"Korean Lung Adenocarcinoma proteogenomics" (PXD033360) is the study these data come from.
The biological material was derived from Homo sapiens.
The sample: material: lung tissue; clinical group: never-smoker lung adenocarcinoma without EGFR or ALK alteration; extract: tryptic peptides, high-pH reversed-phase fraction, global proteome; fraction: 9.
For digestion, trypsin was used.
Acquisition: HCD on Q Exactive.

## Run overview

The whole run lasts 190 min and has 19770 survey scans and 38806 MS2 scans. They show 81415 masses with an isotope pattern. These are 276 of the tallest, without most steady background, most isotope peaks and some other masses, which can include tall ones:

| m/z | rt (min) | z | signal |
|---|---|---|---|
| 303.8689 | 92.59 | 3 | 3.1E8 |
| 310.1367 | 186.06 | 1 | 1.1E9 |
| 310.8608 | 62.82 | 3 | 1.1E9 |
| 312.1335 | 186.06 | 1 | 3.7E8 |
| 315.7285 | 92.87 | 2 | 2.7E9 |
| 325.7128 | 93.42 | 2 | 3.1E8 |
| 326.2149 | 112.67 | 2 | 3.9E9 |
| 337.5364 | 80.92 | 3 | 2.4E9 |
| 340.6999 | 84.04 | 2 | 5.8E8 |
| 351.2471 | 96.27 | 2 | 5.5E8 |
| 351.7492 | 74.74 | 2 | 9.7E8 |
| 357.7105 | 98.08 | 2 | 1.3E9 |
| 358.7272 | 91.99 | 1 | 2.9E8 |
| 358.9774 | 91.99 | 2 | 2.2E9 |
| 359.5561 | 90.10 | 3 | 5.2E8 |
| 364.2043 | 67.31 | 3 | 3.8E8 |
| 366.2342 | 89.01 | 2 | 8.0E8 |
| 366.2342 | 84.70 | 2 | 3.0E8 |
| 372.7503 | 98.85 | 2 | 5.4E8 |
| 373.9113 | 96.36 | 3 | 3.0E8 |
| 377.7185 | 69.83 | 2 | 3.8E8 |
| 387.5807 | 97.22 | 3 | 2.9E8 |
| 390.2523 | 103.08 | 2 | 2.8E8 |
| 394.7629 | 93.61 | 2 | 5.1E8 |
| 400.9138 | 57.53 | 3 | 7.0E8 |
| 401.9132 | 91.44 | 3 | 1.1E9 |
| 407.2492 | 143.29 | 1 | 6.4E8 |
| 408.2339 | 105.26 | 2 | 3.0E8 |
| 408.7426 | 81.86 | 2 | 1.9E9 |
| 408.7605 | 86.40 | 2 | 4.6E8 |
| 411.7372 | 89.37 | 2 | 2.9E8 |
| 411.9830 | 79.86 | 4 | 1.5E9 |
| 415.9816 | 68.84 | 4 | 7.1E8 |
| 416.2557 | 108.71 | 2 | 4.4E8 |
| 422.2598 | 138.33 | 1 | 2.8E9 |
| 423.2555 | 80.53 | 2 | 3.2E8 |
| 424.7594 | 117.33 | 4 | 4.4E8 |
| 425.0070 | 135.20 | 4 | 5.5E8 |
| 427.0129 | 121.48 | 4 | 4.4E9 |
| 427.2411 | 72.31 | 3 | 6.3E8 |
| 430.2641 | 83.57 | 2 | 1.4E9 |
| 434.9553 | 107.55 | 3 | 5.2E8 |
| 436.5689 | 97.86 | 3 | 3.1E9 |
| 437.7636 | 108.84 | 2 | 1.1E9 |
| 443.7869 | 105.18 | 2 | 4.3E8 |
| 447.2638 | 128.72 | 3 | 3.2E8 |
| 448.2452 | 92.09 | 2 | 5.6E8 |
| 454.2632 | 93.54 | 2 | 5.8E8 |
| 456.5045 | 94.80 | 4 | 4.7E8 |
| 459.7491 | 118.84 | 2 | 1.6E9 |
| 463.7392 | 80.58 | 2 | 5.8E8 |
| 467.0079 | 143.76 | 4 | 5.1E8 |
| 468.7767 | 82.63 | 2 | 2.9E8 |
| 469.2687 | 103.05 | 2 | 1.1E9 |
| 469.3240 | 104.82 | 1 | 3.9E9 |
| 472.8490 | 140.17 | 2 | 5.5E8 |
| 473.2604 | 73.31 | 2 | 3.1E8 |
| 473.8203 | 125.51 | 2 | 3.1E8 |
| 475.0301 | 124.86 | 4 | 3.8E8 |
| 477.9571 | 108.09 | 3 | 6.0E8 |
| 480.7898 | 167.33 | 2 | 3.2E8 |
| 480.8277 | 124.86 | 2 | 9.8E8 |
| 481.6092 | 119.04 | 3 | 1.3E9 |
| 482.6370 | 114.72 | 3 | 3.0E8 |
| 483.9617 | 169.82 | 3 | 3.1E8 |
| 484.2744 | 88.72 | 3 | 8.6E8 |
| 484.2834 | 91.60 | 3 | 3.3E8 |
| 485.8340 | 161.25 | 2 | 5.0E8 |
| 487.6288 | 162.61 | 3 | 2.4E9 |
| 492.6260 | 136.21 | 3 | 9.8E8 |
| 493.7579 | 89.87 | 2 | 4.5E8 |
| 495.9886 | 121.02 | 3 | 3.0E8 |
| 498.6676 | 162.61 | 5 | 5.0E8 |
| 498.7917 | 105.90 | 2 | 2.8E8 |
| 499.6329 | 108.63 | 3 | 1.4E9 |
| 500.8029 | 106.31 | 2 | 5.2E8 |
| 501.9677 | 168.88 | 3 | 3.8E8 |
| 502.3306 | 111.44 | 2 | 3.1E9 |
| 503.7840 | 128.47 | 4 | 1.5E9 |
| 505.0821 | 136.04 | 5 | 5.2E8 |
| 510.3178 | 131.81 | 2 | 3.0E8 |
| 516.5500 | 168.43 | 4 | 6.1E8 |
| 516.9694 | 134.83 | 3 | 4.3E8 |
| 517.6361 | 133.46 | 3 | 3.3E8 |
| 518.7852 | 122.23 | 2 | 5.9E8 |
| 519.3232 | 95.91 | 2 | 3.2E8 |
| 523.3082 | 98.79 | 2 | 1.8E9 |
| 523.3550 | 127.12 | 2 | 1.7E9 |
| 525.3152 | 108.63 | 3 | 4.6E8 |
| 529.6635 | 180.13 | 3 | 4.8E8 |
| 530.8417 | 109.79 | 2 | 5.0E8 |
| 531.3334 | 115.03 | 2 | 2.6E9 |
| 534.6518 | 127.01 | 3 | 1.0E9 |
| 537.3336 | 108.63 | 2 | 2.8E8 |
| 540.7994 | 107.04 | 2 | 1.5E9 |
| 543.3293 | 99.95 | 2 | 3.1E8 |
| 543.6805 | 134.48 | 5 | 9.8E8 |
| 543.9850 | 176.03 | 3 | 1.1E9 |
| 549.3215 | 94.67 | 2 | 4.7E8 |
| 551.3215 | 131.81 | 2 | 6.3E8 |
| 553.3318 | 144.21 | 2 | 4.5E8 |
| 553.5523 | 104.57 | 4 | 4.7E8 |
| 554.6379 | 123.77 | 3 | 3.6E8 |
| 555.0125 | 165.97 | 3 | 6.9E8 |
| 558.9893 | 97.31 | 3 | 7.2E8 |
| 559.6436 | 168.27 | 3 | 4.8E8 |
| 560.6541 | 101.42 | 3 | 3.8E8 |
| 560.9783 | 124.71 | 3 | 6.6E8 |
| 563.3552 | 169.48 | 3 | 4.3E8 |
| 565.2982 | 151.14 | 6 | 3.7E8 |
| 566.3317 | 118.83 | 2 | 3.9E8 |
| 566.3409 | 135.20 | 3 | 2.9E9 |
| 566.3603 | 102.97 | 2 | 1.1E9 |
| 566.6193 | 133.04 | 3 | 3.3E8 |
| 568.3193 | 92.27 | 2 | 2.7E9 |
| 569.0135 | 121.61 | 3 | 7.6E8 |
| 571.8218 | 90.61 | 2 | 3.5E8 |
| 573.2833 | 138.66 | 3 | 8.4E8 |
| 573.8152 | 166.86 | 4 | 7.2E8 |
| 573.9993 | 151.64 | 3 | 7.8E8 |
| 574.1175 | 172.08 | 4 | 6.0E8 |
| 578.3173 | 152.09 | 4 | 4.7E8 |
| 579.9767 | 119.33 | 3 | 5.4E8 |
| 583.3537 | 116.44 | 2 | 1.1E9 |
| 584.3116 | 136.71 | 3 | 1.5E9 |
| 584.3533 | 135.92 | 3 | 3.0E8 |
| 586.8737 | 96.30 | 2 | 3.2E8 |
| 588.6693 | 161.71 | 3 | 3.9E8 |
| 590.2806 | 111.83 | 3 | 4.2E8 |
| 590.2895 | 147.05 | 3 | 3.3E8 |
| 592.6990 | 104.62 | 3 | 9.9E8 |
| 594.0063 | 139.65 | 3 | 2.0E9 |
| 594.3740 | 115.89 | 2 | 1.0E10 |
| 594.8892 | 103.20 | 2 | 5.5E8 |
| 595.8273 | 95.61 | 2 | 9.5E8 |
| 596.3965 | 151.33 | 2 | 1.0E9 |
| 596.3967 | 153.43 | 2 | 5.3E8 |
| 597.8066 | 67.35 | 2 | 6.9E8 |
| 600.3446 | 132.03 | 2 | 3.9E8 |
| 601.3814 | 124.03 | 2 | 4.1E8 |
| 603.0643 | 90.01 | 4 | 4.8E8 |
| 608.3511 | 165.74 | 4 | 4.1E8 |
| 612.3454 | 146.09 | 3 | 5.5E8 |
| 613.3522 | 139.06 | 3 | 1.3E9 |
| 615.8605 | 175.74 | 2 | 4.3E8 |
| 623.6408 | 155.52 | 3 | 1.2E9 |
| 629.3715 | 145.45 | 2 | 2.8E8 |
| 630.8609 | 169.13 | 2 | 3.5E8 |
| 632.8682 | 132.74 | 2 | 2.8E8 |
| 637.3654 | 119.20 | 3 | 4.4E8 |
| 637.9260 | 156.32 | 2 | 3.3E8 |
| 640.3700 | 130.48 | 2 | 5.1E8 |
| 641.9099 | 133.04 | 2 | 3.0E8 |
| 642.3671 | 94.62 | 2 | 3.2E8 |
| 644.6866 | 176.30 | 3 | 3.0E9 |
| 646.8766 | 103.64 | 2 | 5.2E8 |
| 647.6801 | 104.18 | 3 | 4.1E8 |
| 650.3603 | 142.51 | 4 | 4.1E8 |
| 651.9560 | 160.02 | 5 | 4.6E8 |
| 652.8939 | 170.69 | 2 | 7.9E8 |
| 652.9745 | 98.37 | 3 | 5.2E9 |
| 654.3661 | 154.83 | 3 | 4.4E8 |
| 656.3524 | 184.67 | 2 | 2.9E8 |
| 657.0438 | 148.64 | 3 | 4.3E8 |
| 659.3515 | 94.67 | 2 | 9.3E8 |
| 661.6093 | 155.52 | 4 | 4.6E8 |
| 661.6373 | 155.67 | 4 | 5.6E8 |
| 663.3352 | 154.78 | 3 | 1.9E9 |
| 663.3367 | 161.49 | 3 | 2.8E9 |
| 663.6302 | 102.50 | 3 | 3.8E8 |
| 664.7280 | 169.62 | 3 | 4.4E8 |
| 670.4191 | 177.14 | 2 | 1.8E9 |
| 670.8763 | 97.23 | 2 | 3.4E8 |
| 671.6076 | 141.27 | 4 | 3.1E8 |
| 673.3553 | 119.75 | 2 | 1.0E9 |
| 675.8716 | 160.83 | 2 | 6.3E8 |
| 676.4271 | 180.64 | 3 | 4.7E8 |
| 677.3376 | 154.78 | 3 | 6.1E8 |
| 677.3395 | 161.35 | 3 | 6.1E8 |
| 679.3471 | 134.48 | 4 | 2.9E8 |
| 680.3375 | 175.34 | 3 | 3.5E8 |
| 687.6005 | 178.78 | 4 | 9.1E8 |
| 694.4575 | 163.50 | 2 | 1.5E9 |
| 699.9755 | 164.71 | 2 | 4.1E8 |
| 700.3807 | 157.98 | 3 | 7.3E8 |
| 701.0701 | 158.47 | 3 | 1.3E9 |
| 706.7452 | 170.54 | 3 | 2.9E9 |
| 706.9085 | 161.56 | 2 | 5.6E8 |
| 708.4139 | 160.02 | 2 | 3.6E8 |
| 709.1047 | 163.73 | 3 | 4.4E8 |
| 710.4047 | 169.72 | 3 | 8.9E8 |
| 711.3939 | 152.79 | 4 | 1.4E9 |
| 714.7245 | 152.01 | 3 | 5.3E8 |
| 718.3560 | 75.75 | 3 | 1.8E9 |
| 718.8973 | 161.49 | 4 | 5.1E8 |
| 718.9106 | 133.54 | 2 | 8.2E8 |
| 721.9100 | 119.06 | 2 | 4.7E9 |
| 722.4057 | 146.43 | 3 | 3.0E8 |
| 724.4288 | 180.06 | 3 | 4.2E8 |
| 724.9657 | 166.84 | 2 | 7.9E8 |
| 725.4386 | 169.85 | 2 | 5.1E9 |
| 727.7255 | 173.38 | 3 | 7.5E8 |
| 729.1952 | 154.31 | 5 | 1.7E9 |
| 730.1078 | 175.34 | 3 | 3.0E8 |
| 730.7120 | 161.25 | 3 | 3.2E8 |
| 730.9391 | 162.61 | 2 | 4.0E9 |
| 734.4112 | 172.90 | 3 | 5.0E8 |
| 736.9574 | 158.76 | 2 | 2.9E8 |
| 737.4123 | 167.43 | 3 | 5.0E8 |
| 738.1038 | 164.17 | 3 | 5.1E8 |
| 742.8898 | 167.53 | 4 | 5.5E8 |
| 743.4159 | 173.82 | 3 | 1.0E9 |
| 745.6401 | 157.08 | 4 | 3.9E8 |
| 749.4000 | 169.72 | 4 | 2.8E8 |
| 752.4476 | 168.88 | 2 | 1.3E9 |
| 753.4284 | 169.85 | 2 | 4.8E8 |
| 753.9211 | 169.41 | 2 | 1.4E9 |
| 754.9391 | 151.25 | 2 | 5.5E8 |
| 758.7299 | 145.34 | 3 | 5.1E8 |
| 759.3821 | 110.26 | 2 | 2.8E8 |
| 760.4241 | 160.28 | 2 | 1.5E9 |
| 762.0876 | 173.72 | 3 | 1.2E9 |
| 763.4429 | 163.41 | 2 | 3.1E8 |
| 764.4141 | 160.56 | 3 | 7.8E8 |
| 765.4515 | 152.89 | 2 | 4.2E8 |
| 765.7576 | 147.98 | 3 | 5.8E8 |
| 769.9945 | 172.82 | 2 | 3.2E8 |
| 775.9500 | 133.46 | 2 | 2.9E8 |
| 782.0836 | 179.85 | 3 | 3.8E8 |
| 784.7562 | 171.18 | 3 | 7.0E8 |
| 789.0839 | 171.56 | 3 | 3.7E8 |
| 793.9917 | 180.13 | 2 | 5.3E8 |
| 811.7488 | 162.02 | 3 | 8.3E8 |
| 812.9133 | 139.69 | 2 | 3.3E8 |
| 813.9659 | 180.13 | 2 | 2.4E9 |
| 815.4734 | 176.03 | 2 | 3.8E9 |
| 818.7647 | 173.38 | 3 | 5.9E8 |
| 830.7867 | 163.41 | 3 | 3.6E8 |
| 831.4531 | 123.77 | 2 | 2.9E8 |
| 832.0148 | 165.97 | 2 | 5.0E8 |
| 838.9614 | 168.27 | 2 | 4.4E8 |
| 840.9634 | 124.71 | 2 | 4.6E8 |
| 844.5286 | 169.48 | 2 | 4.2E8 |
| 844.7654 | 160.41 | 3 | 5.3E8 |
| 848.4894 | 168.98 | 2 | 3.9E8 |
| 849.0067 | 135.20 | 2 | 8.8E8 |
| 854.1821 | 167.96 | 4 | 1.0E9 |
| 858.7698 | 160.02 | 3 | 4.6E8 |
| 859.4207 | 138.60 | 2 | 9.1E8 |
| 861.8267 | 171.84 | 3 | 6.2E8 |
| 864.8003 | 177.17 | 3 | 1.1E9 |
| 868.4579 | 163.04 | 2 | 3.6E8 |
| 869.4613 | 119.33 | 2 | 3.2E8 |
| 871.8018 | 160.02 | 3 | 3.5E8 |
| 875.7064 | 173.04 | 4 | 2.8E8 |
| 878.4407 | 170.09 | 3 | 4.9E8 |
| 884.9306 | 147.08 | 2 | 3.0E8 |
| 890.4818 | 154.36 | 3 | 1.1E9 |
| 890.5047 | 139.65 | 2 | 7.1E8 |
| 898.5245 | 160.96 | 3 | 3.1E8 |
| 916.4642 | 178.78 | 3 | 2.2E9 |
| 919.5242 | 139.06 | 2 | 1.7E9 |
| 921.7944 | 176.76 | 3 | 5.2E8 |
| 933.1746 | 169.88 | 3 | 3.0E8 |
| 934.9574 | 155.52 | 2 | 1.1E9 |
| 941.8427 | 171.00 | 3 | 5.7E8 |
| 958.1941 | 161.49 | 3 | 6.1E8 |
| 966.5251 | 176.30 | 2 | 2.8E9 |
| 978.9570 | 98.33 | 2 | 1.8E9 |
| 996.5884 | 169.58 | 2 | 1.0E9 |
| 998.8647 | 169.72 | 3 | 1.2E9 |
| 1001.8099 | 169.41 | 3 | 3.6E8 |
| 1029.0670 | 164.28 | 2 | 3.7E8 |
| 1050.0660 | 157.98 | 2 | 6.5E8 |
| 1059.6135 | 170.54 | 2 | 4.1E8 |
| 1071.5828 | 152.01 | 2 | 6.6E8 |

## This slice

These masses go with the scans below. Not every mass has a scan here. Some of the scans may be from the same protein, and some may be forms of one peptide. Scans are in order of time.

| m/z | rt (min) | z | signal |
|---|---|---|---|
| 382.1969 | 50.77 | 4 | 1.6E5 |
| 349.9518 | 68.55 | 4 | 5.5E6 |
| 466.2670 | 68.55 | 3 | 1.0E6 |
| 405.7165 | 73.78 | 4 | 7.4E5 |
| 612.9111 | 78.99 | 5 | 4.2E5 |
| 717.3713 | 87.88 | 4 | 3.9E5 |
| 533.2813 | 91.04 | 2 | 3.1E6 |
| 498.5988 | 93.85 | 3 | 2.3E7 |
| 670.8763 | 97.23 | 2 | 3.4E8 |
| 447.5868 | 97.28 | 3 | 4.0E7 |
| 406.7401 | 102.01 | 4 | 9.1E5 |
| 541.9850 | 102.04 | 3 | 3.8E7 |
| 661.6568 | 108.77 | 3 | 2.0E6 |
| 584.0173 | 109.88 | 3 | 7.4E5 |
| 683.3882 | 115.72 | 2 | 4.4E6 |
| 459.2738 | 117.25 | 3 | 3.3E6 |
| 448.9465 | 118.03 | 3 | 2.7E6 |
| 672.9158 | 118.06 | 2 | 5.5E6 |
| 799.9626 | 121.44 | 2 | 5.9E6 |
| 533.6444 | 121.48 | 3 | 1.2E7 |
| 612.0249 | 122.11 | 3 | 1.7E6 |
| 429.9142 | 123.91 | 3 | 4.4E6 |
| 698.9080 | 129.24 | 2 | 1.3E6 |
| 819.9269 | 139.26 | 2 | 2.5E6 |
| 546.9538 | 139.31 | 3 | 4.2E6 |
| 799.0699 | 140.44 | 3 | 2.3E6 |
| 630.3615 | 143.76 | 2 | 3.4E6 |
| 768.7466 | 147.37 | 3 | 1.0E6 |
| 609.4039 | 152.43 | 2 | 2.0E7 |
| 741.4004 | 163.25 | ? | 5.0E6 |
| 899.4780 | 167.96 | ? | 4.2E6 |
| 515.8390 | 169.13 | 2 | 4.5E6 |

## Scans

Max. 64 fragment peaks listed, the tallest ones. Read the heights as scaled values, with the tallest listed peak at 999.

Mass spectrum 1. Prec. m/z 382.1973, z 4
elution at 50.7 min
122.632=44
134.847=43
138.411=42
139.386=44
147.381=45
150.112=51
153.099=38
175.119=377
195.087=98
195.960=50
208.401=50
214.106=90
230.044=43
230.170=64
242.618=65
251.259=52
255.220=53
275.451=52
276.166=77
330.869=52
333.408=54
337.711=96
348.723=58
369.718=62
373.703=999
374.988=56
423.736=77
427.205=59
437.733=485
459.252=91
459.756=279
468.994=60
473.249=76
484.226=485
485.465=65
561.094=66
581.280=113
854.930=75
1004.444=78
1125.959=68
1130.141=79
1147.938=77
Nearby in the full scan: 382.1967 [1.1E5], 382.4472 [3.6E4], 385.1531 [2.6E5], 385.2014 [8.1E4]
Best hit: (+229.16)-STRGDQAPGHDR [strong]
Ion assignments: 175.119 y1, 195.087 int. GH, 214.106 y3^2+, 230.170 intact tag, 242.618 y4^2+, 373.703 b5^2+, 427.205 y3, 437.733 b6^2+, 473.249 b7^2+, 484.226 y4, 581.280 y5

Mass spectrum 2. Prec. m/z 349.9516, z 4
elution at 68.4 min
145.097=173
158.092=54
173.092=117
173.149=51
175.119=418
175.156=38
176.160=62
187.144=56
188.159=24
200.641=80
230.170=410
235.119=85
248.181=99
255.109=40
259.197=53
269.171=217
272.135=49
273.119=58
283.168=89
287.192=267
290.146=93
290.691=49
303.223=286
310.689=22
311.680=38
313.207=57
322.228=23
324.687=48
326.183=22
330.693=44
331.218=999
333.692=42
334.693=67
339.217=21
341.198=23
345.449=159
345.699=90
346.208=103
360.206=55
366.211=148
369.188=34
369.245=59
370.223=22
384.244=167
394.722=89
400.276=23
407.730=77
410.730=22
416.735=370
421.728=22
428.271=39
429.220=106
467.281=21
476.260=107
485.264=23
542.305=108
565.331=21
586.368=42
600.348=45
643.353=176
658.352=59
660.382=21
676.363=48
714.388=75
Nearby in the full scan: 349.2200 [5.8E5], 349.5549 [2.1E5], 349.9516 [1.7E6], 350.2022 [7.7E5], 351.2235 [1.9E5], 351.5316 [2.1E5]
Best hit: (+229.16)-TPHTATLRDR [very strong]
Ion assignments: 145.097 int. TA-CO, 158.092 y1-NH3, 173.092 int. TA, 175.119 y1, 230.170 intact tag, 235.119 int. PH, 272.135 y2-H2O, 273.119 y2-NH3, 283.168 b3^2+, 290.146 y2, 303.223 a1, 324.687 b4-H2O^2+, 330.693 y5^2+, 331.218 b1, 333.692 b4^2+, 345.449 p-H2O^4+, 345.699 p-NH3^4+, 360.206 b5-H2O^2+, 366.211 y6^2+, 400.276 a2, 407.730 y7-H2O^2+, 410.730 b6-H2O^2+, 416.735 y7^2+, 428.271 b2, 429.220 y3-NH3, 476.260 y8-H2O^2+, 485.264 y8^2+, 542.305 y4-NH3, 565.331 b3, 643.353 y5-NH3, 660.382 y5, 714.388 y6-NH3

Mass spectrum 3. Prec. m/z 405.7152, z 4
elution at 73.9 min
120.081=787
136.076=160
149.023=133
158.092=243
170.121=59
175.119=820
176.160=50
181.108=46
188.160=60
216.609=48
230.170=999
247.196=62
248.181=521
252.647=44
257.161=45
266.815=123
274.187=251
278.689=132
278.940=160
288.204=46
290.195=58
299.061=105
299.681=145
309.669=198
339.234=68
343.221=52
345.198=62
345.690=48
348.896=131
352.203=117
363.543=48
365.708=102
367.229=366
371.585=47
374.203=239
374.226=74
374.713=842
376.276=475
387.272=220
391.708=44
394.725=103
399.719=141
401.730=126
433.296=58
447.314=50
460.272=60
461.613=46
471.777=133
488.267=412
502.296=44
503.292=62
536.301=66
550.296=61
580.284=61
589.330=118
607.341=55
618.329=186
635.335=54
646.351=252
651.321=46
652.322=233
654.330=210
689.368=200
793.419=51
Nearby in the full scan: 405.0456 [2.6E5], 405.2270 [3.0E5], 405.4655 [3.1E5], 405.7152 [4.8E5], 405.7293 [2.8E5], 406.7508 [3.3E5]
Best hit: (+229.16)-HHNAHFGSDLVR as its M+1 isotope [very strong]
Ion assignments: 120.081 immonium F, 158.092 y1-NH3, 175.119 y1, 230.170 intact tag, 252.647 b2^2+, 257.161 y2-NH3, 274.187 y2, 309.669 b3^2+, 339.234 a1, 367.229 b1, 387.272 y3, 502.296 y4, 589.330 y5, 618.329 b3, 646.351 y6, 689.368 b4, 793.419 y7

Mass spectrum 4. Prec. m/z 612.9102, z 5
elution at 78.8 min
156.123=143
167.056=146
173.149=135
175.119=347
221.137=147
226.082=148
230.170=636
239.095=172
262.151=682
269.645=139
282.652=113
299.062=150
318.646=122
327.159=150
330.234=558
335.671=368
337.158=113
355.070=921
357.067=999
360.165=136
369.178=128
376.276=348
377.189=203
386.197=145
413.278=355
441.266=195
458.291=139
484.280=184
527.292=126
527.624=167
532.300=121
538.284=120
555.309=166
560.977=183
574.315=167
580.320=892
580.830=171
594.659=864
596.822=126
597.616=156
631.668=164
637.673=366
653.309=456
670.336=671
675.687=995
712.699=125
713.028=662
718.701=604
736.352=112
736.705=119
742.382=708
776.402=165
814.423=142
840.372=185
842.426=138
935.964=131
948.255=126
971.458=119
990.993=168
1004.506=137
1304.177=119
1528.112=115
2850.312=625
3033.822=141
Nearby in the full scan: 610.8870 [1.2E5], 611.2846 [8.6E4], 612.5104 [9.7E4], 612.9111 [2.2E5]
Best hit: unidentified

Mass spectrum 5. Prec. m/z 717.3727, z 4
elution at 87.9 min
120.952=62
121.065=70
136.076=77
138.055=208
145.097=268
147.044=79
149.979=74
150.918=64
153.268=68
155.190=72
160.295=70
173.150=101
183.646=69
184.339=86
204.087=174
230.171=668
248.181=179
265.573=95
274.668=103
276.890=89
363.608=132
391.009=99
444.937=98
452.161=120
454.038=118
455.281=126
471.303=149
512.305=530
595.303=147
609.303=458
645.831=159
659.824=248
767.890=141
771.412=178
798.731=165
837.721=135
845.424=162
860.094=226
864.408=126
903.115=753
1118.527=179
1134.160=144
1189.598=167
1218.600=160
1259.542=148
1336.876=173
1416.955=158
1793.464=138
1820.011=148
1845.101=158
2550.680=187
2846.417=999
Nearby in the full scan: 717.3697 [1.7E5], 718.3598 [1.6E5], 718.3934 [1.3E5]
Best hit: unidentified

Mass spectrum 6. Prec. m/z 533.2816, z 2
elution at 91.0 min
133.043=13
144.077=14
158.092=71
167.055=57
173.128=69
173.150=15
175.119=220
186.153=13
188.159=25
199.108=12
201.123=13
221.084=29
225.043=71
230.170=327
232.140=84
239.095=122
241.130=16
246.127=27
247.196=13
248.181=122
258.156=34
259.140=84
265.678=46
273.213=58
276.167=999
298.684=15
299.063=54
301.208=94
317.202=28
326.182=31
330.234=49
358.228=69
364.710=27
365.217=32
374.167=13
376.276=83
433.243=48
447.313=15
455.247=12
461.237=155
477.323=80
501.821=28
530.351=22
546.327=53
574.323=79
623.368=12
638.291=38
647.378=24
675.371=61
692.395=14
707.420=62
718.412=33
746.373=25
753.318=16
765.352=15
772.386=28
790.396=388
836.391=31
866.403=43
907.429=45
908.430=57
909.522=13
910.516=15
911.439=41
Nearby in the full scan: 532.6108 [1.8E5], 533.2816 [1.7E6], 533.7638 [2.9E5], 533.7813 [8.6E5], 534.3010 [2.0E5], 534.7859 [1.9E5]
Best hit: (+229.16)-AC(+57.02)LTDTR [strong]
Ion assignments: 133.043 immonium C(cam), 158.092 y1-NH3, 175.119 y1, 230.170 intact tag, 258.156 y2-H2O, 259.140 y2-NH3, 273.213 a1, 276.167 y2, 301.208 b1, 374.167 y3-NH3, 433.243 a2, 461.237 b2, 546.327 a3, 574.323 b3, 647.378 a4, 675.371 b4, 765.352 y6, 772.386 b5-H2O, 790.396 b5

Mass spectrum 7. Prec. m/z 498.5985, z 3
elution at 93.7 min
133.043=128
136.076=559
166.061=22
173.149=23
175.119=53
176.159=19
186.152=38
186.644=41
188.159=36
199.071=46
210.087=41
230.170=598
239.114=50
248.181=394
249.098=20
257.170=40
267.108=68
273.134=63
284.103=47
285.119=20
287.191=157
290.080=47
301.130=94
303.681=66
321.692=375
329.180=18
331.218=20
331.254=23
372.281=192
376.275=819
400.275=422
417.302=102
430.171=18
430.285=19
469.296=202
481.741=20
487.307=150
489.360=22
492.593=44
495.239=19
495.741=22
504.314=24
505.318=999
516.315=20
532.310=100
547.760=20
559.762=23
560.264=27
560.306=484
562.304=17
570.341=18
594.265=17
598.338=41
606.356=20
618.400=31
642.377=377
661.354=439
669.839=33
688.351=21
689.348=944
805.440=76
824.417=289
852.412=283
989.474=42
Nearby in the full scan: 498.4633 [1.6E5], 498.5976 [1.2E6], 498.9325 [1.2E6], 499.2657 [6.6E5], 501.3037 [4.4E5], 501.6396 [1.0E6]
Best hit: (+229.16)-GIC(+57.02)EYHEK(+229.16) [very strong]
Ion assignments: 133.043 immonium C(cam), 136.076 immonium Y, 230.170 intact tag, 239.114 int. HE-CO, 249.098 int. HE-H2O, 267.108 int. HE, 273.134 int. YH-CO, 287.191 b1, 290.080 int. C(+57.02)E, 301.130 int. YH, 321.692 y3^2+, 372.281 a2, 376.275 y1, 400.275 b2, 430.171 int. EYH, 487.307 y2-H2O, 492.593 p-H2O^3+, 495.239 b6^2+, 495.741 b6^2+ M+1, 505.318 y2, 532.310 a3, 547.760 y6^2+, 559.762 b7^2+, 560.264 b7^2+ M+1, 560.306 b3, 642.377 y3, 661.354 a4, 689.348 b4, 805.440 y4, 824.417 a5, 852.412 b5, 989.474 b6

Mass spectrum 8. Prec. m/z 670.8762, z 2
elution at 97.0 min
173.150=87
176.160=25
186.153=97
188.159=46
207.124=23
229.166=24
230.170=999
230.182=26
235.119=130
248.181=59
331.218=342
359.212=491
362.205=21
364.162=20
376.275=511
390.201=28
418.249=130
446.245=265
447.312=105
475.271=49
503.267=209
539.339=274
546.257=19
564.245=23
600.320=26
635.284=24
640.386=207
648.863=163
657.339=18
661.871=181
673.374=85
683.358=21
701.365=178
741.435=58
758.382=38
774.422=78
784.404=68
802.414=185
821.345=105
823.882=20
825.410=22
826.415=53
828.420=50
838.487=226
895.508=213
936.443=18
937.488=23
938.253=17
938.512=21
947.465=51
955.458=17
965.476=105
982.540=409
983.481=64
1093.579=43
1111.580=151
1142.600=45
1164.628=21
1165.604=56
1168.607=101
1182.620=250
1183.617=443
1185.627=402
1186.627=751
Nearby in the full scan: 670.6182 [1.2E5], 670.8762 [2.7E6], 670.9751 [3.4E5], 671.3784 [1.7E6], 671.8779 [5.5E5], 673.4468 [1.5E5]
Best hit: (+229.16)-ESGPTTYK(+229.16) [very strong]
Ion assignments: 230.170 intact tag, 331.218 a1, 359.212 b1, 376.275 y1, 418.249 a2, 446.245 b2, 475.271 a3, 503.267 b3, 539.339 y2, 600.320 b4, 640.386 y3, 661.871 p-H2O^2+, 673.374 a5, 683.358 b5-H2O, 701.365 b5, 741.435 y4, 774.422 a6, 784.404 b6-H2O, 802.414 b6, 838.487 y5, 895.508 y6, 937.488 a7, 947.465 b7-H2O, 965.476 b7, 982.540 y7

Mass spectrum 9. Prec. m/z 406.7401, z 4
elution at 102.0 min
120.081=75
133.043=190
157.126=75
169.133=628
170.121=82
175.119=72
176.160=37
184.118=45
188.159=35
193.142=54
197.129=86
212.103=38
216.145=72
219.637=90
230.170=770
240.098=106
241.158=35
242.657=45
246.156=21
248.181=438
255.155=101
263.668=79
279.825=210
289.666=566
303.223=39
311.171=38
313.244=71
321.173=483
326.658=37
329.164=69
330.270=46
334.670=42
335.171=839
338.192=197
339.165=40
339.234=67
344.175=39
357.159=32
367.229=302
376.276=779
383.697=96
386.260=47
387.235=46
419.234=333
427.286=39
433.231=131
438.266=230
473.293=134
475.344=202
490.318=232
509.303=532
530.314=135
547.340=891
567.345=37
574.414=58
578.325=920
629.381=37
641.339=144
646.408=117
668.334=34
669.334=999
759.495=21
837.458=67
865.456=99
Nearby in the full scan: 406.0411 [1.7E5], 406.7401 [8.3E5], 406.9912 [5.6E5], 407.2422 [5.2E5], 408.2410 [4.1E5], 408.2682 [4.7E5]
Best hit: (+229.16)-HAAC(+57.02)PVLVGNK(+229.16) [very strong]
Ion assignments: 133.043 immonium C(cam), 169.133 int. PV-CO, 184.118 b1^2+, 197.129 int. PV, 219.637 b2^2+, 230.170 intact tag, 255.155 b3^2+, 335.171 b4^2+, 339.234 a1, 357.159 int. C(+57.02)PV, 367.229 b1, 376.276 y1, 383.697 b5^2+, 433.231 b6^2+, 438.266 b2, 473.293 y2-NH3, 490.318 y2, 509.303 b3, 530.314 y3-NH3, 547.340 y3, 629.381 y4-NH3, 641.339 a4, 646.408 y4, 669.334 b4, 759.495 y5, 837.458 a6, 865.456 b6

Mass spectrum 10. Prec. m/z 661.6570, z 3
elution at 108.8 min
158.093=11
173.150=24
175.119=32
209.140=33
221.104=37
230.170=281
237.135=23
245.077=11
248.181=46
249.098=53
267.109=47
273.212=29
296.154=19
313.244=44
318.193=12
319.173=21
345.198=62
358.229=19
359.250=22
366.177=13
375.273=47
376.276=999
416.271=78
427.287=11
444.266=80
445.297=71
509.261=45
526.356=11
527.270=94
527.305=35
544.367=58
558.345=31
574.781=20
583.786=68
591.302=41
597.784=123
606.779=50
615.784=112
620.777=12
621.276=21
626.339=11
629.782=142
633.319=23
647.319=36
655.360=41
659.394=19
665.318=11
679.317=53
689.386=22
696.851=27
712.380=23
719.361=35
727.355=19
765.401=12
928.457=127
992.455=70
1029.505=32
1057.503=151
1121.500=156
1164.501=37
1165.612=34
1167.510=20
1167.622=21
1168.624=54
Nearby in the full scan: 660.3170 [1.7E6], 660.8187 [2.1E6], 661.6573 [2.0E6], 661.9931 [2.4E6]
Best hit: (+229.16)-DVM(+15.99)QGTDEHVVC(+47.98)K(+229.16) [strong]
Ion assignments: 209.140 int. HV-CO, 230.170 intact tag, 237.135 int. HV, 245.077 int. DE, 249.098 int. EH-H2O, 267.109 int. EH, 345.198 b1, 359.250 y1-NH3, 366.177 int. EHV, 376.276 y1, 416.271 a2, 444.266 b2, 509.261 y2-H2O, 527.270 y2, 527.305 b3-CH4SO, 591.302 b3, 620.777 b9-H2O^2+, 626.339 y3, 629.782 b9^2+, 655.360 b4-CH4SO, 679.317 b10^2+, 712.380 b5-CH4SO, 719.361 b4, 928.457 b7-CH4SO, 992.455 b7, 1057.503 b8-CH4SO, 1121.500 b8

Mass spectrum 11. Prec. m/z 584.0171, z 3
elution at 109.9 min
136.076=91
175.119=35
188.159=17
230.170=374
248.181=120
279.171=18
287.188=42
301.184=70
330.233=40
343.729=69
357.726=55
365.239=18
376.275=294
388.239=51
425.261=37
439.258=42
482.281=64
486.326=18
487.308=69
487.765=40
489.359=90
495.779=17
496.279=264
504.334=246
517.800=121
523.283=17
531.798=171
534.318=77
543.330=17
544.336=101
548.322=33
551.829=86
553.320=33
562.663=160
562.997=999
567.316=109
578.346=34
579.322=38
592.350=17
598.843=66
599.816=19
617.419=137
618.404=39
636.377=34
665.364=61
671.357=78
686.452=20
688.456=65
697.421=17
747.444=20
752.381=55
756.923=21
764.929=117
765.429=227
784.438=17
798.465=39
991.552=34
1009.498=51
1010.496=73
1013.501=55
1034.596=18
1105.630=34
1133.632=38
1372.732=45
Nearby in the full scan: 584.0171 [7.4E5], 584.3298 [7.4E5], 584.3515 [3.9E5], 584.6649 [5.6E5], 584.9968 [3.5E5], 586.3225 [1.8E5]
Best hit: (+229.16)-RNTIYNAAIQK(+229.16) [very strong]
Ion assignments: 136.076 immonium Y, 230.170 intact tag, 301.184 b3^2+, 357.726 b4^2+, 376.275 y1, 439.258 b5^2+, 486.326 y2-H2O, 487.308 y2-NH3, 487.765 b6-NH3^2+, 496.279 b6^2+, 504.334 y2, 523.283 b7-NH3^2+, 531.798 b7^2+, 567.316 b8^2+, 578.346 p-NH3^3+, 617.419 y3, 688.456 y4, 697.421 b4-NH3, 991.552 b6, 1105.630 a8, 1133.632 b8

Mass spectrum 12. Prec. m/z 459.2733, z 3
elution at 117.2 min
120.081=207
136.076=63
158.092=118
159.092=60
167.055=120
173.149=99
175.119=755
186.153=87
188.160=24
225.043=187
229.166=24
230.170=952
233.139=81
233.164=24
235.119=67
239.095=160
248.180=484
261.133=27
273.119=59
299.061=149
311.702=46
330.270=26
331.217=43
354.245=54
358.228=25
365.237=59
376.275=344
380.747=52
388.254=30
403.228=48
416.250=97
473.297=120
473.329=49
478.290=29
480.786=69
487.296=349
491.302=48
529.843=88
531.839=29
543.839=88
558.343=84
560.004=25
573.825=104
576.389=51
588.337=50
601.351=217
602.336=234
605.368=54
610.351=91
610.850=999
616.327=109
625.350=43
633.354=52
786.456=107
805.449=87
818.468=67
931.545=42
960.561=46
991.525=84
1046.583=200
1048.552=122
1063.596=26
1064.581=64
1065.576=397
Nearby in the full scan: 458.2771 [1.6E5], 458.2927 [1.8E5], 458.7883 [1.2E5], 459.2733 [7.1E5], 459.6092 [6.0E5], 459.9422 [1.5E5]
Best hit: (+229.16)-WAEK(+229.16)LDR [very strong]
Ion assignments: 158.092 y1-NH3, 159.092 immonium W, 175.119 y1, 230.170 intact tag, 273.119 y2-NH3, 380.747 y4^2+, 388.254 a1, 403.228 y3, 416.250 b1, 478.290 b4-H2O^2+, 480.786 y6^2+, 543.839 b5^2+, 558.343 int. AEK(+229.16), 588.337 a3, 601.351 b6^2+, 616.327 b3, 960.561 y6

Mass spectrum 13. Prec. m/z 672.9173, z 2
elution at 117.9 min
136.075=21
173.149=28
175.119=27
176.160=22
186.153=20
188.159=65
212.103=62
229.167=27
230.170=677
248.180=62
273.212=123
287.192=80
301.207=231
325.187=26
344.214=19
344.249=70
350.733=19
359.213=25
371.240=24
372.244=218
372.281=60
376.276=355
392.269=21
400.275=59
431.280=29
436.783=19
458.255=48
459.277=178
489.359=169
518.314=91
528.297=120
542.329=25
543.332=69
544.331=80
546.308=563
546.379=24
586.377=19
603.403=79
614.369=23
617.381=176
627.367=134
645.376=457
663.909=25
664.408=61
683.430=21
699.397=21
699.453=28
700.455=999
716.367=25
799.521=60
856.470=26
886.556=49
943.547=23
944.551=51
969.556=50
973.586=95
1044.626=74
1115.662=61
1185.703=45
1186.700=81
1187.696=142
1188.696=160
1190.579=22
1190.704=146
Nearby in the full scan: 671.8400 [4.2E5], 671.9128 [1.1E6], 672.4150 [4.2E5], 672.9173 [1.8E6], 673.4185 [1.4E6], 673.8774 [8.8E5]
Best hit: (+229.16)-AASSVPNLK(+229.16) [very strong]
Ion assignments: 212.103 int. PN, 230.170 intact tag, 273.212 a1, 301.207 b1, 325.187 int. PNL, 344.249 a2, 350.733 y4^2+, 372.244 b2, 376.276 y1, 431.280 a3, 459.277 b3, 489.359 y2, 518.314 a4, 528.297 b4-H2O, 546.308 b4, 586.377 y3-NH3, 603.403 y3, 617.381 a5, 627.367 b5-H2O, 645.376 b5, 663.909 p-H2O^2+, 664.408 p-NH3^2+, 683.430 y4-NH3, 700.455 y4, 799.521 y5, 856.470 b7, 886.556 y6, 969.556 b8, 973.586 y7, 1044.626 y8

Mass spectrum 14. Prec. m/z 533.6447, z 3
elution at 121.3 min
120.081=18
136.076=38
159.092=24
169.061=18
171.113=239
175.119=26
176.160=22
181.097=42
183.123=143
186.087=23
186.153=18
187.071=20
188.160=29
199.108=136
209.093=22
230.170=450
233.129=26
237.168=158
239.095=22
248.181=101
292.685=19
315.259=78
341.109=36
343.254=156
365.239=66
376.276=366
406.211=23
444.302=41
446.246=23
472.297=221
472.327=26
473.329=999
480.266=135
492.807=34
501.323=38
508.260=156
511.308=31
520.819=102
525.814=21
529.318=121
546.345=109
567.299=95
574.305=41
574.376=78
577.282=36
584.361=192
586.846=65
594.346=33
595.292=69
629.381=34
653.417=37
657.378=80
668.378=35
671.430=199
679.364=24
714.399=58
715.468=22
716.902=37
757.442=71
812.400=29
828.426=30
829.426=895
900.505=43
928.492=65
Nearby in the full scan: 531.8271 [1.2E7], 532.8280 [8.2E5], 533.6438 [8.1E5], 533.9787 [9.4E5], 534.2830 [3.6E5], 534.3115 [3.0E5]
Best hit: (+229.16)-LEGQGDVPTPK(+229.16) [very strong]
Ion assignments: 169.061 int. EG-H2O, 171.113 int. PT-CO, 181.097 int. PT-H2O, 186.087 int. GQ, 187.071 int. EG, 199.108 int. PT, 230.170 intact tag, 237.168 y2^2+, 315.259 a1, 343.254 b1, 376.276 y1, 444.302 a2, 472.297 b2, 473.329 y2, 501.323 a3, 511.308 b3-H2O, 529.318 b3, 574.376 y3, 629.381 a4, 653.417 y4-H2O, 657.378 b4, 671.430 y4, 714.399 b5, 812.400 b6-NH3, 829.426 b6, 900.505 a7, 928.492 b7

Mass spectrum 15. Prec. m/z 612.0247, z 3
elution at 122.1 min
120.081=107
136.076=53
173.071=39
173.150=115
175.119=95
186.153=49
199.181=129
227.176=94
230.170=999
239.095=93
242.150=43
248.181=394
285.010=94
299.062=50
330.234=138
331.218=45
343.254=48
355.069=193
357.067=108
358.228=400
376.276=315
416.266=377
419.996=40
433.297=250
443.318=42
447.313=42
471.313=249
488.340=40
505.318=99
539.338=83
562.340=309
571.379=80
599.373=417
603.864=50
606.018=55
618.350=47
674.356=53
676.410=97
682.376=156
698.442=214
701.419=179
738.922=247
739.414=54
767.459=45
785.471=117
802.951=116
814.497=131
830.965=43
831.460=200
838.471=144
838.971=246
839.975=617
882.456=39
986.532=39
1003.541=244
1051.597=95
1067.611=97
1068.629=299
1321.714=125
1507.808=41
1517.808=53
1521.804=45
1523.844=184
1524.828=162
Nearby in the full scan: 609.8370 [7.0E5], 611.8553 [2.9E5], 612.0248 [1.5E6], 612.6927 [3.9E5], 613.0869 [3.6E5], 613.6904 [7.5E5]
Best hit: (+229.16)-QIQVSW(+31.99)LREGK(+229.16) [strong]
Ion assignments: 230.170 intact tag, 242.150 int. IQ, 330.234 a1, 358.228 b1, 376.276 y1, 416.266 y5^2+, 433.297 y2, 443.318 a2, 471.313 b2, 562.340 y3, 571.379 a3, 599.373 b3, 606.018 p-H2O^3+, 618.350 y8^2+, 682.376 y9^2+, 698.442 b4, 701.419 y4-NH3, 738.922 y10^2+, 767.459 b5-H2O, 785.471 b5, 814.497 y5-NH3, 1003.541 b6

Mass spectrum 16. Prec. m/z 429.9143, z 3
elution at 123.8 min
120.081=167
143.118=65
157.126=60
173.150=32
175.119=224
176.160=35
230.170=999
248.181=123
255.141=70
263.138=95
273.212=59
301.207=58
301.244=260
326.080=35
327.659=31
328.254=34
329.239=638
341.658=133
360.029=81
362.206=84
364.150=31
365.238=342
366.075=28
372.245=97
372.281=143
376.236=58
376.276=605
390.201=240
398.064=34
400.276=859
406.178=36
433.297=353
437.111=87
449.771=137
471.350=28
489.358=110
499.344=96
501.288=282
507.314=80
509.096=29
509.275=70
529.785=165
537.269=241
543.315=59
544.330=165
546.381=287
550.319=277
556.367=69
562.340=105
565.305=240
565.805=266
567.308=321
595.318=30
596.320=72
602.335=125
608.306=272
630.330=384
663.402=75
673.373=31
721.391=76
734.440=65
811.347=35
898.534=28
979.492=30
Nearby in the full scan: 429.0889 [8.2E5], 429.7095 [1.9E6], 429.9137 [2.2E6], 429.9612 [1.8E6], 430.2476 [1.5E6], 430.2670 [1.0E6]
Best hit: no reliable match

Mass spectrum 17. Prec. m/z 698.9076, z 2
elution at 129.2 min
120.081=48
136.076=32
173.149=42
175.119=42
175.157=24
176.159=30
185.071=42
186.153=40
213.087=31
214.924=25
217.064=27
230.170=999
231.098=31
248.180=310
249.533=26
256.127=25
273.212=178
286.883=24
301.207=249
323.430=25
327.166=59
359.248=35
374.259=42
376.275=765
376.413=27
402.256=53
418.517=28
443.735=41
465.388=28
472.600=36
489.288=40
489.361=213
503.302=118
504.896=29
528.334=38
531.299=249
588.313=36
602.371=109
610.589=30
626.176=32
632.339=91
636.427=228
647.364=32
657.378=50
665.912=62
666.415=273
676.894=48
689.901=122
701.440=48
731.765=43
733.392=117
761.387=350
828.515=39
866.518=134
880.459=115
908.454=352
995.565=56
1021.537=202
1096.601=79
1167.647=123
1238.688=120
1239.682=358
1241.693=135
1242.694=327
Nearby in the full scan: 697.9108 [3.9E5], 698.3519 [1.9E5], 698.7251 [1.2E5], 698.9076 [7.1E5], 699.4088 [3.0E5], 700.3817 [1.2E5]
Best hit: (+229.16)-ATETEFIK(+229.16) [very strong]
Ion assignments: 120.081 immonium F, 213.087 int. TE-H2O, 230.170 intact tag, 231.098 int. TE, 273.212 a1, 301.207 b1, 359.248 y1-NH3, 374.259 a2, 376.275 y1, 402.256 b2, 489.361 y2, 503.302 a3, 531.299 b3, 632.339 b4, 636.427 y3, 689.901 p-H2O^2+, 733.392 a5, 761.387 b5, 866.518 y5, 880.459 a6, 908.454 b6, 995.565 y6, 1021.537 b7, 1096.601 y7

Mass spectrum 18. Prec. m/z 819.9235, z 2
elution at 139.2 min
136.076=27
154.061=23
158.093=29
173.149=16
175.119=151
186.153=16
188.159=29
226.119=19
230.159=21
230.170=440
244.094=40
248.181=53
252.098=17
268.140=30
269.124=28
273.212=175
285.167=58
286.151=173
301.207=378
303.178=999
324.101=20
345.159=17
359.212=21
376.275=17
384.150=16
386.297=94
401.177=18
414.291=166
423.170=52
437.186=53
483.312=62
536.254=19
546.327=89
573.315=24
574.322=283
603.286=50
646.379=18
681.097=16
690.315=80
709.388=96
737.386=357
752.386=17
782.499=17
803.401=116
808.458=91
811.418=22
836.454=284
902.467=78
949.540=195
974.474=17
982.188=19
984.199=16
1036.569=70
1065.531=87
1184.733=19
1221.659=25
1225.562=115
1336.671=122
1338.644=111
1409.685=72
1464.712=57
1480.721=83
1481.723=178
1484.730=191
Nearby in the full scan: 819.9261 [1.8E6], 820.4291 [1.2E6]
Best hit: (+229.16)-ALC(+57.02)YVISGQDQR [very strong]
Ion assignments: 136.076 immonium Y, 158.093 y1-NH3, 175.119 y1, 230.170 intact tag, 244.094 int. QD, 273.212 a1, 285.167 y2-H2O, 286.151 y2-NH3, 301.207 b1, 303.178 y2, 324.101 int. C(+57.02)Y, 386.297 a2, 401.177 y3-NH3, 414.291 b2, 423.170 int. C(+57.02)YV, 437.186 int. LC(+57.02)Y, 536.254 int. LC(+57.02)YV, 546.327 a3, 574.322 b3, 603.286 y5, 690.315 y6, 709.388 a4, 737.386 b4, 803.401 y7, 808.458 a5, 811.418 p-NH3^2+, 836.454 b5, 902.467 y8, 949.540 b6, 1036.569 b7, 1065.531 y9, 1221.659 b9, 1225.562 y10, 1336.671 b10, 1338.644 y11

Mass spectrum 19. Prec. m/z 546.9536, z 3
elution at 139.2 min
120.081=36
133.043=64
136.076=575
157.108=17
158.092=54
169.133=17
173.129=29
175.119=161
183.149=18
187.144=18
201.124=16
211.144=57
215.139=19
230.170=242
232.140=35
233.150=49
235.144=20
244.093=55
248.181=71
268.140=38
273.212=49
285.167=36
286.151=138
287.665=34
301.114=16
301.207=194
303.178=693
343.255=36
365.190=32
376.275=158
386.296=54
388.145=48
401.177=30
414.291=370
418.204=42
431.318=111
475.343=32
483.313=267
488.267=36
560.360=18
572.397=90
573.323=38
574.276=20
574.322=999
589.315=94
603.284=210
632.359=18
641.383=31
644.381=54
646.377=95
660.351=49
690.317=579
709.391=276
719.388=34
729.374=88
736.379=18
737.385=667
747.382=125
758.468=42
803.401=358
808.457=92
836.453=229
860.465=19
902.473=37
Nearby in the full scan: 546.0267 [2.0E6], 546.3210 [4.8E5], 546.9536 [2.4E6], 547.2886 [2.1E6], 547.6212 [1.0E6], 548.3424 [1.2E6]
The same neutral mass as scan 18, in a different charge state and at about the same time. Recurring here: scan 18's b4, b5, y1, y2, y5, y6, y7 and y8.
Best hit: (+229.16)-ALC(+57.02)YVISGQDQR [very strong]
Ion assignments: 133.043 immonium C(cam), 136.076 immonium Y, 157.108 y1-H2O, 158.092 y1-NH3, 173.129 int. IS-CO, 175.119 y1, 201.124 int. IS, 230.170 intact tag, 244.093 int. QD, 273.212 a1, 285.167 y2-H2O, 286.151 y2-NH3, 301.114 int. GQD, 301.207 b1, 303.178 y2, 386.296 a2, 388.145 int. SGQD, 401.177 y3-NH3, 414.291 b2, 418.204 y3, 574.322 b3, 603.284 y5, 690.317 y6, 709.391 a4, 737.385 b4, 803.401 y7, 808.457 a5, 836.453 b5, 902.473 y8

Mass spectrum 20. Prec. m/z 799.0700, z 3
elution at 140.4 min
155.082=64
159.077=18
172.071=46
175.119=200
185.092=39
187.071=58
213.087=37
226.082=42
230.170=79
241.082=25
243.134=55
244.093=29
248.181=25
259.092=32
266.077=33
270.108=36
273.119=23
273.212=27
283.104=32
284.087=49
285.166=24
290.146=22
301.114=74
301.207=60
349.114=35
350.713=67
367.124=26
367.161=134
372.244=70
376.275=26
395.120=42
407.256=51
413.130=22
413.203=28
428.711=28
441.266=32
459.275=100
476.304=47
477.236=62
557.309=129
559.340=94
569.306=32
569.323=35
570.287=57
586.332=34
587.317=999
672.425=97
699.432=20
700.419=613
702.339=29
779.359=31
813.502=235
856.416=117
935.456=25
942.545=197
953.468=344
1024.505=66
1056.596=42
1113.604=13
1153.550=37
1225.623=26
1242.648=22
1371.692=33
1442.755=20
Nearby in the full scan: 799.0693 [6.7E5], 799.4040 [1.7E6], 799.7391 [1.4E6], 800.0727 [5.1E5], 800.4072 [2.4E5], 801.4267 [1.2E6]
Best hit: (+229.16)-AASQILENGEEAPGPDPSLDR [very strong]
Ion assignments: 155.082 int. PG, 159.077 int. AS, 172.071 int. NG, 175.119 y1, 185.092 int. PS, 187.071 int. GE, 213.087 int. PD, 226.082 int. EN-H2O, 230.170 intact tag, 241.082 int. EE-H2O, 243.134 int. LE, 244.093 int. EN, 259.092 int. EE, 270.108 int. GPD, 273.119 y2-NH3, 273.212 a1, 283.104 int. ENG-H2O, 290.146 y2, 301.114 int. ENG, 301.207 b1, 367.161 int. PGPD, 372.244 b2, 413.203 int. DPSL, 428.711 y8^2+, 441.266 b3-H2O, 459.275 b3, 477.236 y9^2+, 569.306 y5-H2O, 569.323 b4-H2O, 570.287 y5-NH3, 587.317 y5, 672.425 a5, 700.419 b5, 702.339 y6, 813.502 b6, 856.416 y8, 935.456 y9-H2O, 942.545 b7, 953.468 y9, 1024.505 y10, 1056.596 b8, 1113.604 b9, 1153.550 y11, 1225.623 b10-NH3, 1242.648 b10, 1371.692 b11

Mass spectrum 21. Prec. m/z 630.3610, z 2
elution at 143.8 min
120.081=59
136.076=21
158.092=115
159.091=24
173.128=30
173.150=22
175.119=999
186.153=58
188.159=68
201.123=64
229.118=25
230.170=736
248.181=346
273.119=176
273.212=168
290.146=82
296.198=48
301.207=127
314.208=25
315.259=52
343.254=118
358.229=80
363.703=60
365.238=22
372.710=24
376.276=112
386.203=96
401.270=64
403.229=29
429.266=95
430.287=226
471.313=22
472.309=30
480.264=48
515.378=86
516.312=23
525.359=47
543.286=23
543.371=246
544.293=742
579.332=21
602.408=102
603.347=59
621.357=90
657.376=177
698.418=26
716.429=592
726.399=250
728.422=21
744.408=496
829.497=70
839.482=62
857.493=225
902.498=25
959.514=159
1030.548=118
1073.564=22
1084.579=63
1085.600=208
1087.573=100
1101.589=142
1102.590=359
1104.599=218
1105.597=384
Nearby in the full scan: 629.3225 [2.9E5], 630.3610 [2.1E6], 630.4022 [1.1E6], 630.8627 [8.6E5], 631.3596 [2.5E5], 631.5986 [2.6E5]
Best hit: (+229.16)-AGADLSLLDR [very strong]
Ion assignments: 158.092 y1-NH3, 173.128 int. LS-CO, 175.119 y1, 201.123 int. LS, 229.118 int. DL, 230.170 intact tag, 273.119 y2-NH3, 273.212 a1, 290.146 y2, 296.198 int. LSL-H2O, 301.207 b1, 314.208 int. LSL, 358.229 b2, 386.203 y3-NH3, 401.270 a3, 403.229 y3, 429.266 b3, 480.264 y9^2+, 516.312 y4, 544.293 b4, 603.347 y5, 621.357 p-H2O^2+, 657.376 b5, 698.418 y6-H2O, 716.429 y6, 726.399 b6-H2O, 744.408 b6, 829.497 a7, 839.482 b7-H2O, 857.493 b7, 902.498 y8, 959.514 y9, 1085.600 b9

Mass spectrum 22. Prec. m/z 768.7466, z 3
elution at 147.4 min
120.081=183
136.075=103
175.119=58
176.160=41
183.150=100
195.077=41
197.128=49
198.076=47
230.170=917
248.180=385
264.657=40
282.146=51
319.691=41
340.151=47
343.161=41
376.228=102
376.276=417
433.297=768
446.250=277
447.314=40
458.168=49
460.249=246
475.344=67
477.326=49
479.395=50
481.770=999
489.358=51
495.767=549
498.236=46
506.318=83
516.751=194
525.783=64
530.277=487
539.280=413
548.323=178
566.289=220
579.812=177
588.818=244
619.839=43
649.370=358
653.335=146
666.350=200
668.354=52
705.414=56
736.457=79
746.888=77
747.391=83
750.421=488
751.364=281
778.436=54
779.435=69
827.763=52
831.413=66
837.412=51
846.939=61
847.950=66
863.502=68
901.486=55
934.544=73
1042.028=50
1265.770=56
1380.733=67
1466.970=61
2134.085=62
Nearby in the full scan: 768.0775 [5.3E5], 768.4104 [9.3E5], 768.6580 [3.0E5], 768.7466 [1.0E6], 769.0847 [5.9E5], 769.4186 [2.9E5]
Best hit: (+229.16)-YLC(+57.02)LM(+15.99)GASVEALTTDGK(+229.16) as its M+1 isotope [strong]
Ion assignments: 136.075 immonium Y, 230.170 intact tag, 376.276 y1, 433.297 y2, 506.318 b2, 548.323 y3, 649.370 y4, 666.350 b3, 750.421 y5, 779.435 b4, 863.502 y6, 934.544 y7

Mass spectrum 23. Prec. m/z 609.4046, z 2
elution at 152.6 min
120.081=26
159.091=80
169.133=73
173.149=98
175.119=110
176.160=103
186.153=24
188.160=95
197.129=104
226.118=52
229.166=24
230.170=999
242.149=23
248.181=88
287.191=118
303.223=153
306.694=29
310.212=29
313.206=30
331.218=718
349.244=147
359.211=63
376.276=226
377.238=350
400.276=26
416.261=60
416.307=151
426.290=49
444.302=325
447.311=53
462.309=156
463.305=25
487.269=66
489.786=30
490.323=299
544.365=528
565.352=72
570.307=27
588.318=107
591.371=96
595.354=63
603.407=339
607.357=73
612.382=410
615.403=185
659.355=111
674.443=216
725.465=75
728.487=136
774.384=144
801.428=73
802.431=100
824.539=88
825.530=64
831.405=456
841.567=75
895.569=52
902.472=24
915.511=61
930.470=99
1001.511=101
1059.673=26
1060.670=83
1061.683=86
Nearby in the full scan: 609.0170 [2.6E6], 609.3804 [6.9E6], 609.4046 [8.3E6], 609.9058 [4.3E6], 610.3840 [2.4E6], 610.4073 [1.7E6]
Best hit: (+229.16)-FILAPAK(+229.16) [very strong]
Ion assignments: 120.081 immonium F, 230.170 intact tag, 349.244 a1, 376.276 y1, 377.238 b1, 447.311 y2, 490.323 b2, 544.365 y3, 603.407 b3, 615.403 y4, 674.443 b4, 728.487 y5, 841.567 y6

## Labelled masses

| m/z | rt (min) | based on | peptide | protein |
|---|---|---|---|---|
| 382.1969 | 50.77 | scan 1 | (+229.16)-STRGDQAPGHDR | SYTL1 |
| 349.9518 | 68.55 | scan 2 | (+229.16)-TPHTATLRDR | GARS1 |
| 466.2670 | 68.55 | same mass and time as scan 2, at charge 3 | (+229.16)-TPHTATLRDR | GARS1 |
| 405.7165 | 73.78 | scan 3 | (+229.16)-HHNAHFGSDLVR as its M+1 isotope | SYTL1 |
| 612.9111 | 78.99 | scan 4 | unknown | - |
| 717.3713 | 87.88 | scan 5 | unknown | - |
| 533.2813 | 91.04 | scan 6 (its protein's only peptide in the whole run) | (+229.16)-AC(+57.02)LTDTR | DNAH2 (or a close relative) (rests on one peptide) |
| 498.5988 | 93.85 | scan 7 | (+229.16)-GIC(+57.02)EYHEK(+229.16) | SUGT1 |
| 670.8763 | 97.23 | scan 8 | (+229.16)-ESGPTTYK(+229.16) | IGHM (or a close relative) |
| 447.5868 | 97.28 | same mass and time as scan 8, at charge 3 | (+229.16)-ESGPTTYK(+229.16) | IGHM (or a close relative) |
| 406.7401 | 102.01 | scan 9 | (+229.16)-HAAC(+57.02)PVLVGNK(+229.16) | P4HA1 |
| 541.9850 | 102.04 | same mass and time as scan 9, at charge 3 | (+229.16)-HAAC(+57.02)PVLVGNK(+229.16) | P4HA1 |
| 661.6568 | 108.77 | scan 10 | (+229.16)-DVM(+15.99)QGTDEHVVC(+47.98)K(+229.16) | IGHM |
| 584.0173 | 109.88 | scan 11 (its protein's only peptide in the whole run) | (+229.16)-RNTIYNAAIQK(+229.16) | PRMT9 (rests on one peptide) |
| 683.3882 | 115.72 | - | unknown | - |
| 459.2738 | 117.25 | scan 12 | (+229.16)-WAEK(+229.16)LDR | P4HA1 |
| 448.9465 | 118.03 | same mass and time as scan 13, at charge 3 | (+229.16)-AASSVPNLK(+229.16) | MAP1S |
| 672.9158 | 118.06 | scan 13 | (+229.16)-AASSVPNLK(+229.16) | MAP1S |
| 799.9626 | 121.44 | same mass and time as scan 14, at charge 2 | (+229.16)-LEGQGDVPTPK(+229.16) | SUGT1 |
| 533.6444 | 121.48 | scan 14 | (+229.16)-LEGQGDVPTPK(+229.16) | SUGT1 |
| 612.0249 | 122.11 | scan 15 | (+229.16)-QIQVSW(+31.99)LREGK(+229.16) | IGHM |
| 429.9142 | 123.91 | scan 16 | unknown | - |
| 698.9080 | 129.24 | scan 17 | (+229.16)-ATETEFIK(+229.16) | TEX2 |
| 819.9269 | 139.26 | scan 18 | (+229.16)-ALC(+57.02)YVISGQDQR | MAP1S |
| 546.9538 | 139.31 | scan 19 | (+229.16)-ALC(+57.02)YVISGQDQR | MAP1S |
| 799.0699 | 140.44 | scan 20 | (+229.16)-AASQILENGEEAPGPDPSLDR | SYTL1 |
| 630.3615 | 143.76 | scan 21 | (+229.16)-AGADLSLLDR | NFKB1 |
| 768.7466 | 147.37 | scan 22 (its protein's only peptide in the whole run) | (+229.16)-YLC(+57.02)LM(+15.99)GASVEALTTDGK(+229.16) as its M+1 isotope | DAPK1 (rests on one peptide) |
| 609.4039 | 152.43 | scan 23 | (+229.16)-FILAPAK(+229.16) | P4HA1 |
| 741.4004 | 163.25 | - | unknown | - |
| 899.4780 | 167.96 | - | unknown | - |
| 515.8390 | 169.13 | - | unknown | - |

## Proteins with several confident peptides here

- Scans 1, 3 and 20: 3 peptides of Synaptotagmin-like protein 1 (SYTL1, Q8IYJ3). These scans cover residues 92-103, 111-122 and 214-234 of its 562 residues.
- Scans 7 and 14: 2 peptides of Protein SGT1 homolog (SUGT1, Q9Y2Z0). These scans cover residues 86-93 and 257-267 of its 365 residues.
- Scans 8, 10 and 15: 3 peptides of Immunoglobulin heavy constant mu (IGHM, P01871). These scans cover residues 77-89, 143-153 and 170-177 of its 474 residues. 1 of the peptides could also come from a close relative.
- Scans 9, 12 and 23: 3 peptides of Prolyl 4-hydroxylase subunit alpha-1 (P4HA1, P13674). These scans cover residues 59-65, 321-327 and 500-510 of its 534 residues.
- Scans 13, 18 and 19: 2 peptides of Microtubule-associated protein 1S (MAP1S, Q66K74). These scans cover residues 544-552 and 973-984 of its 1059 residues.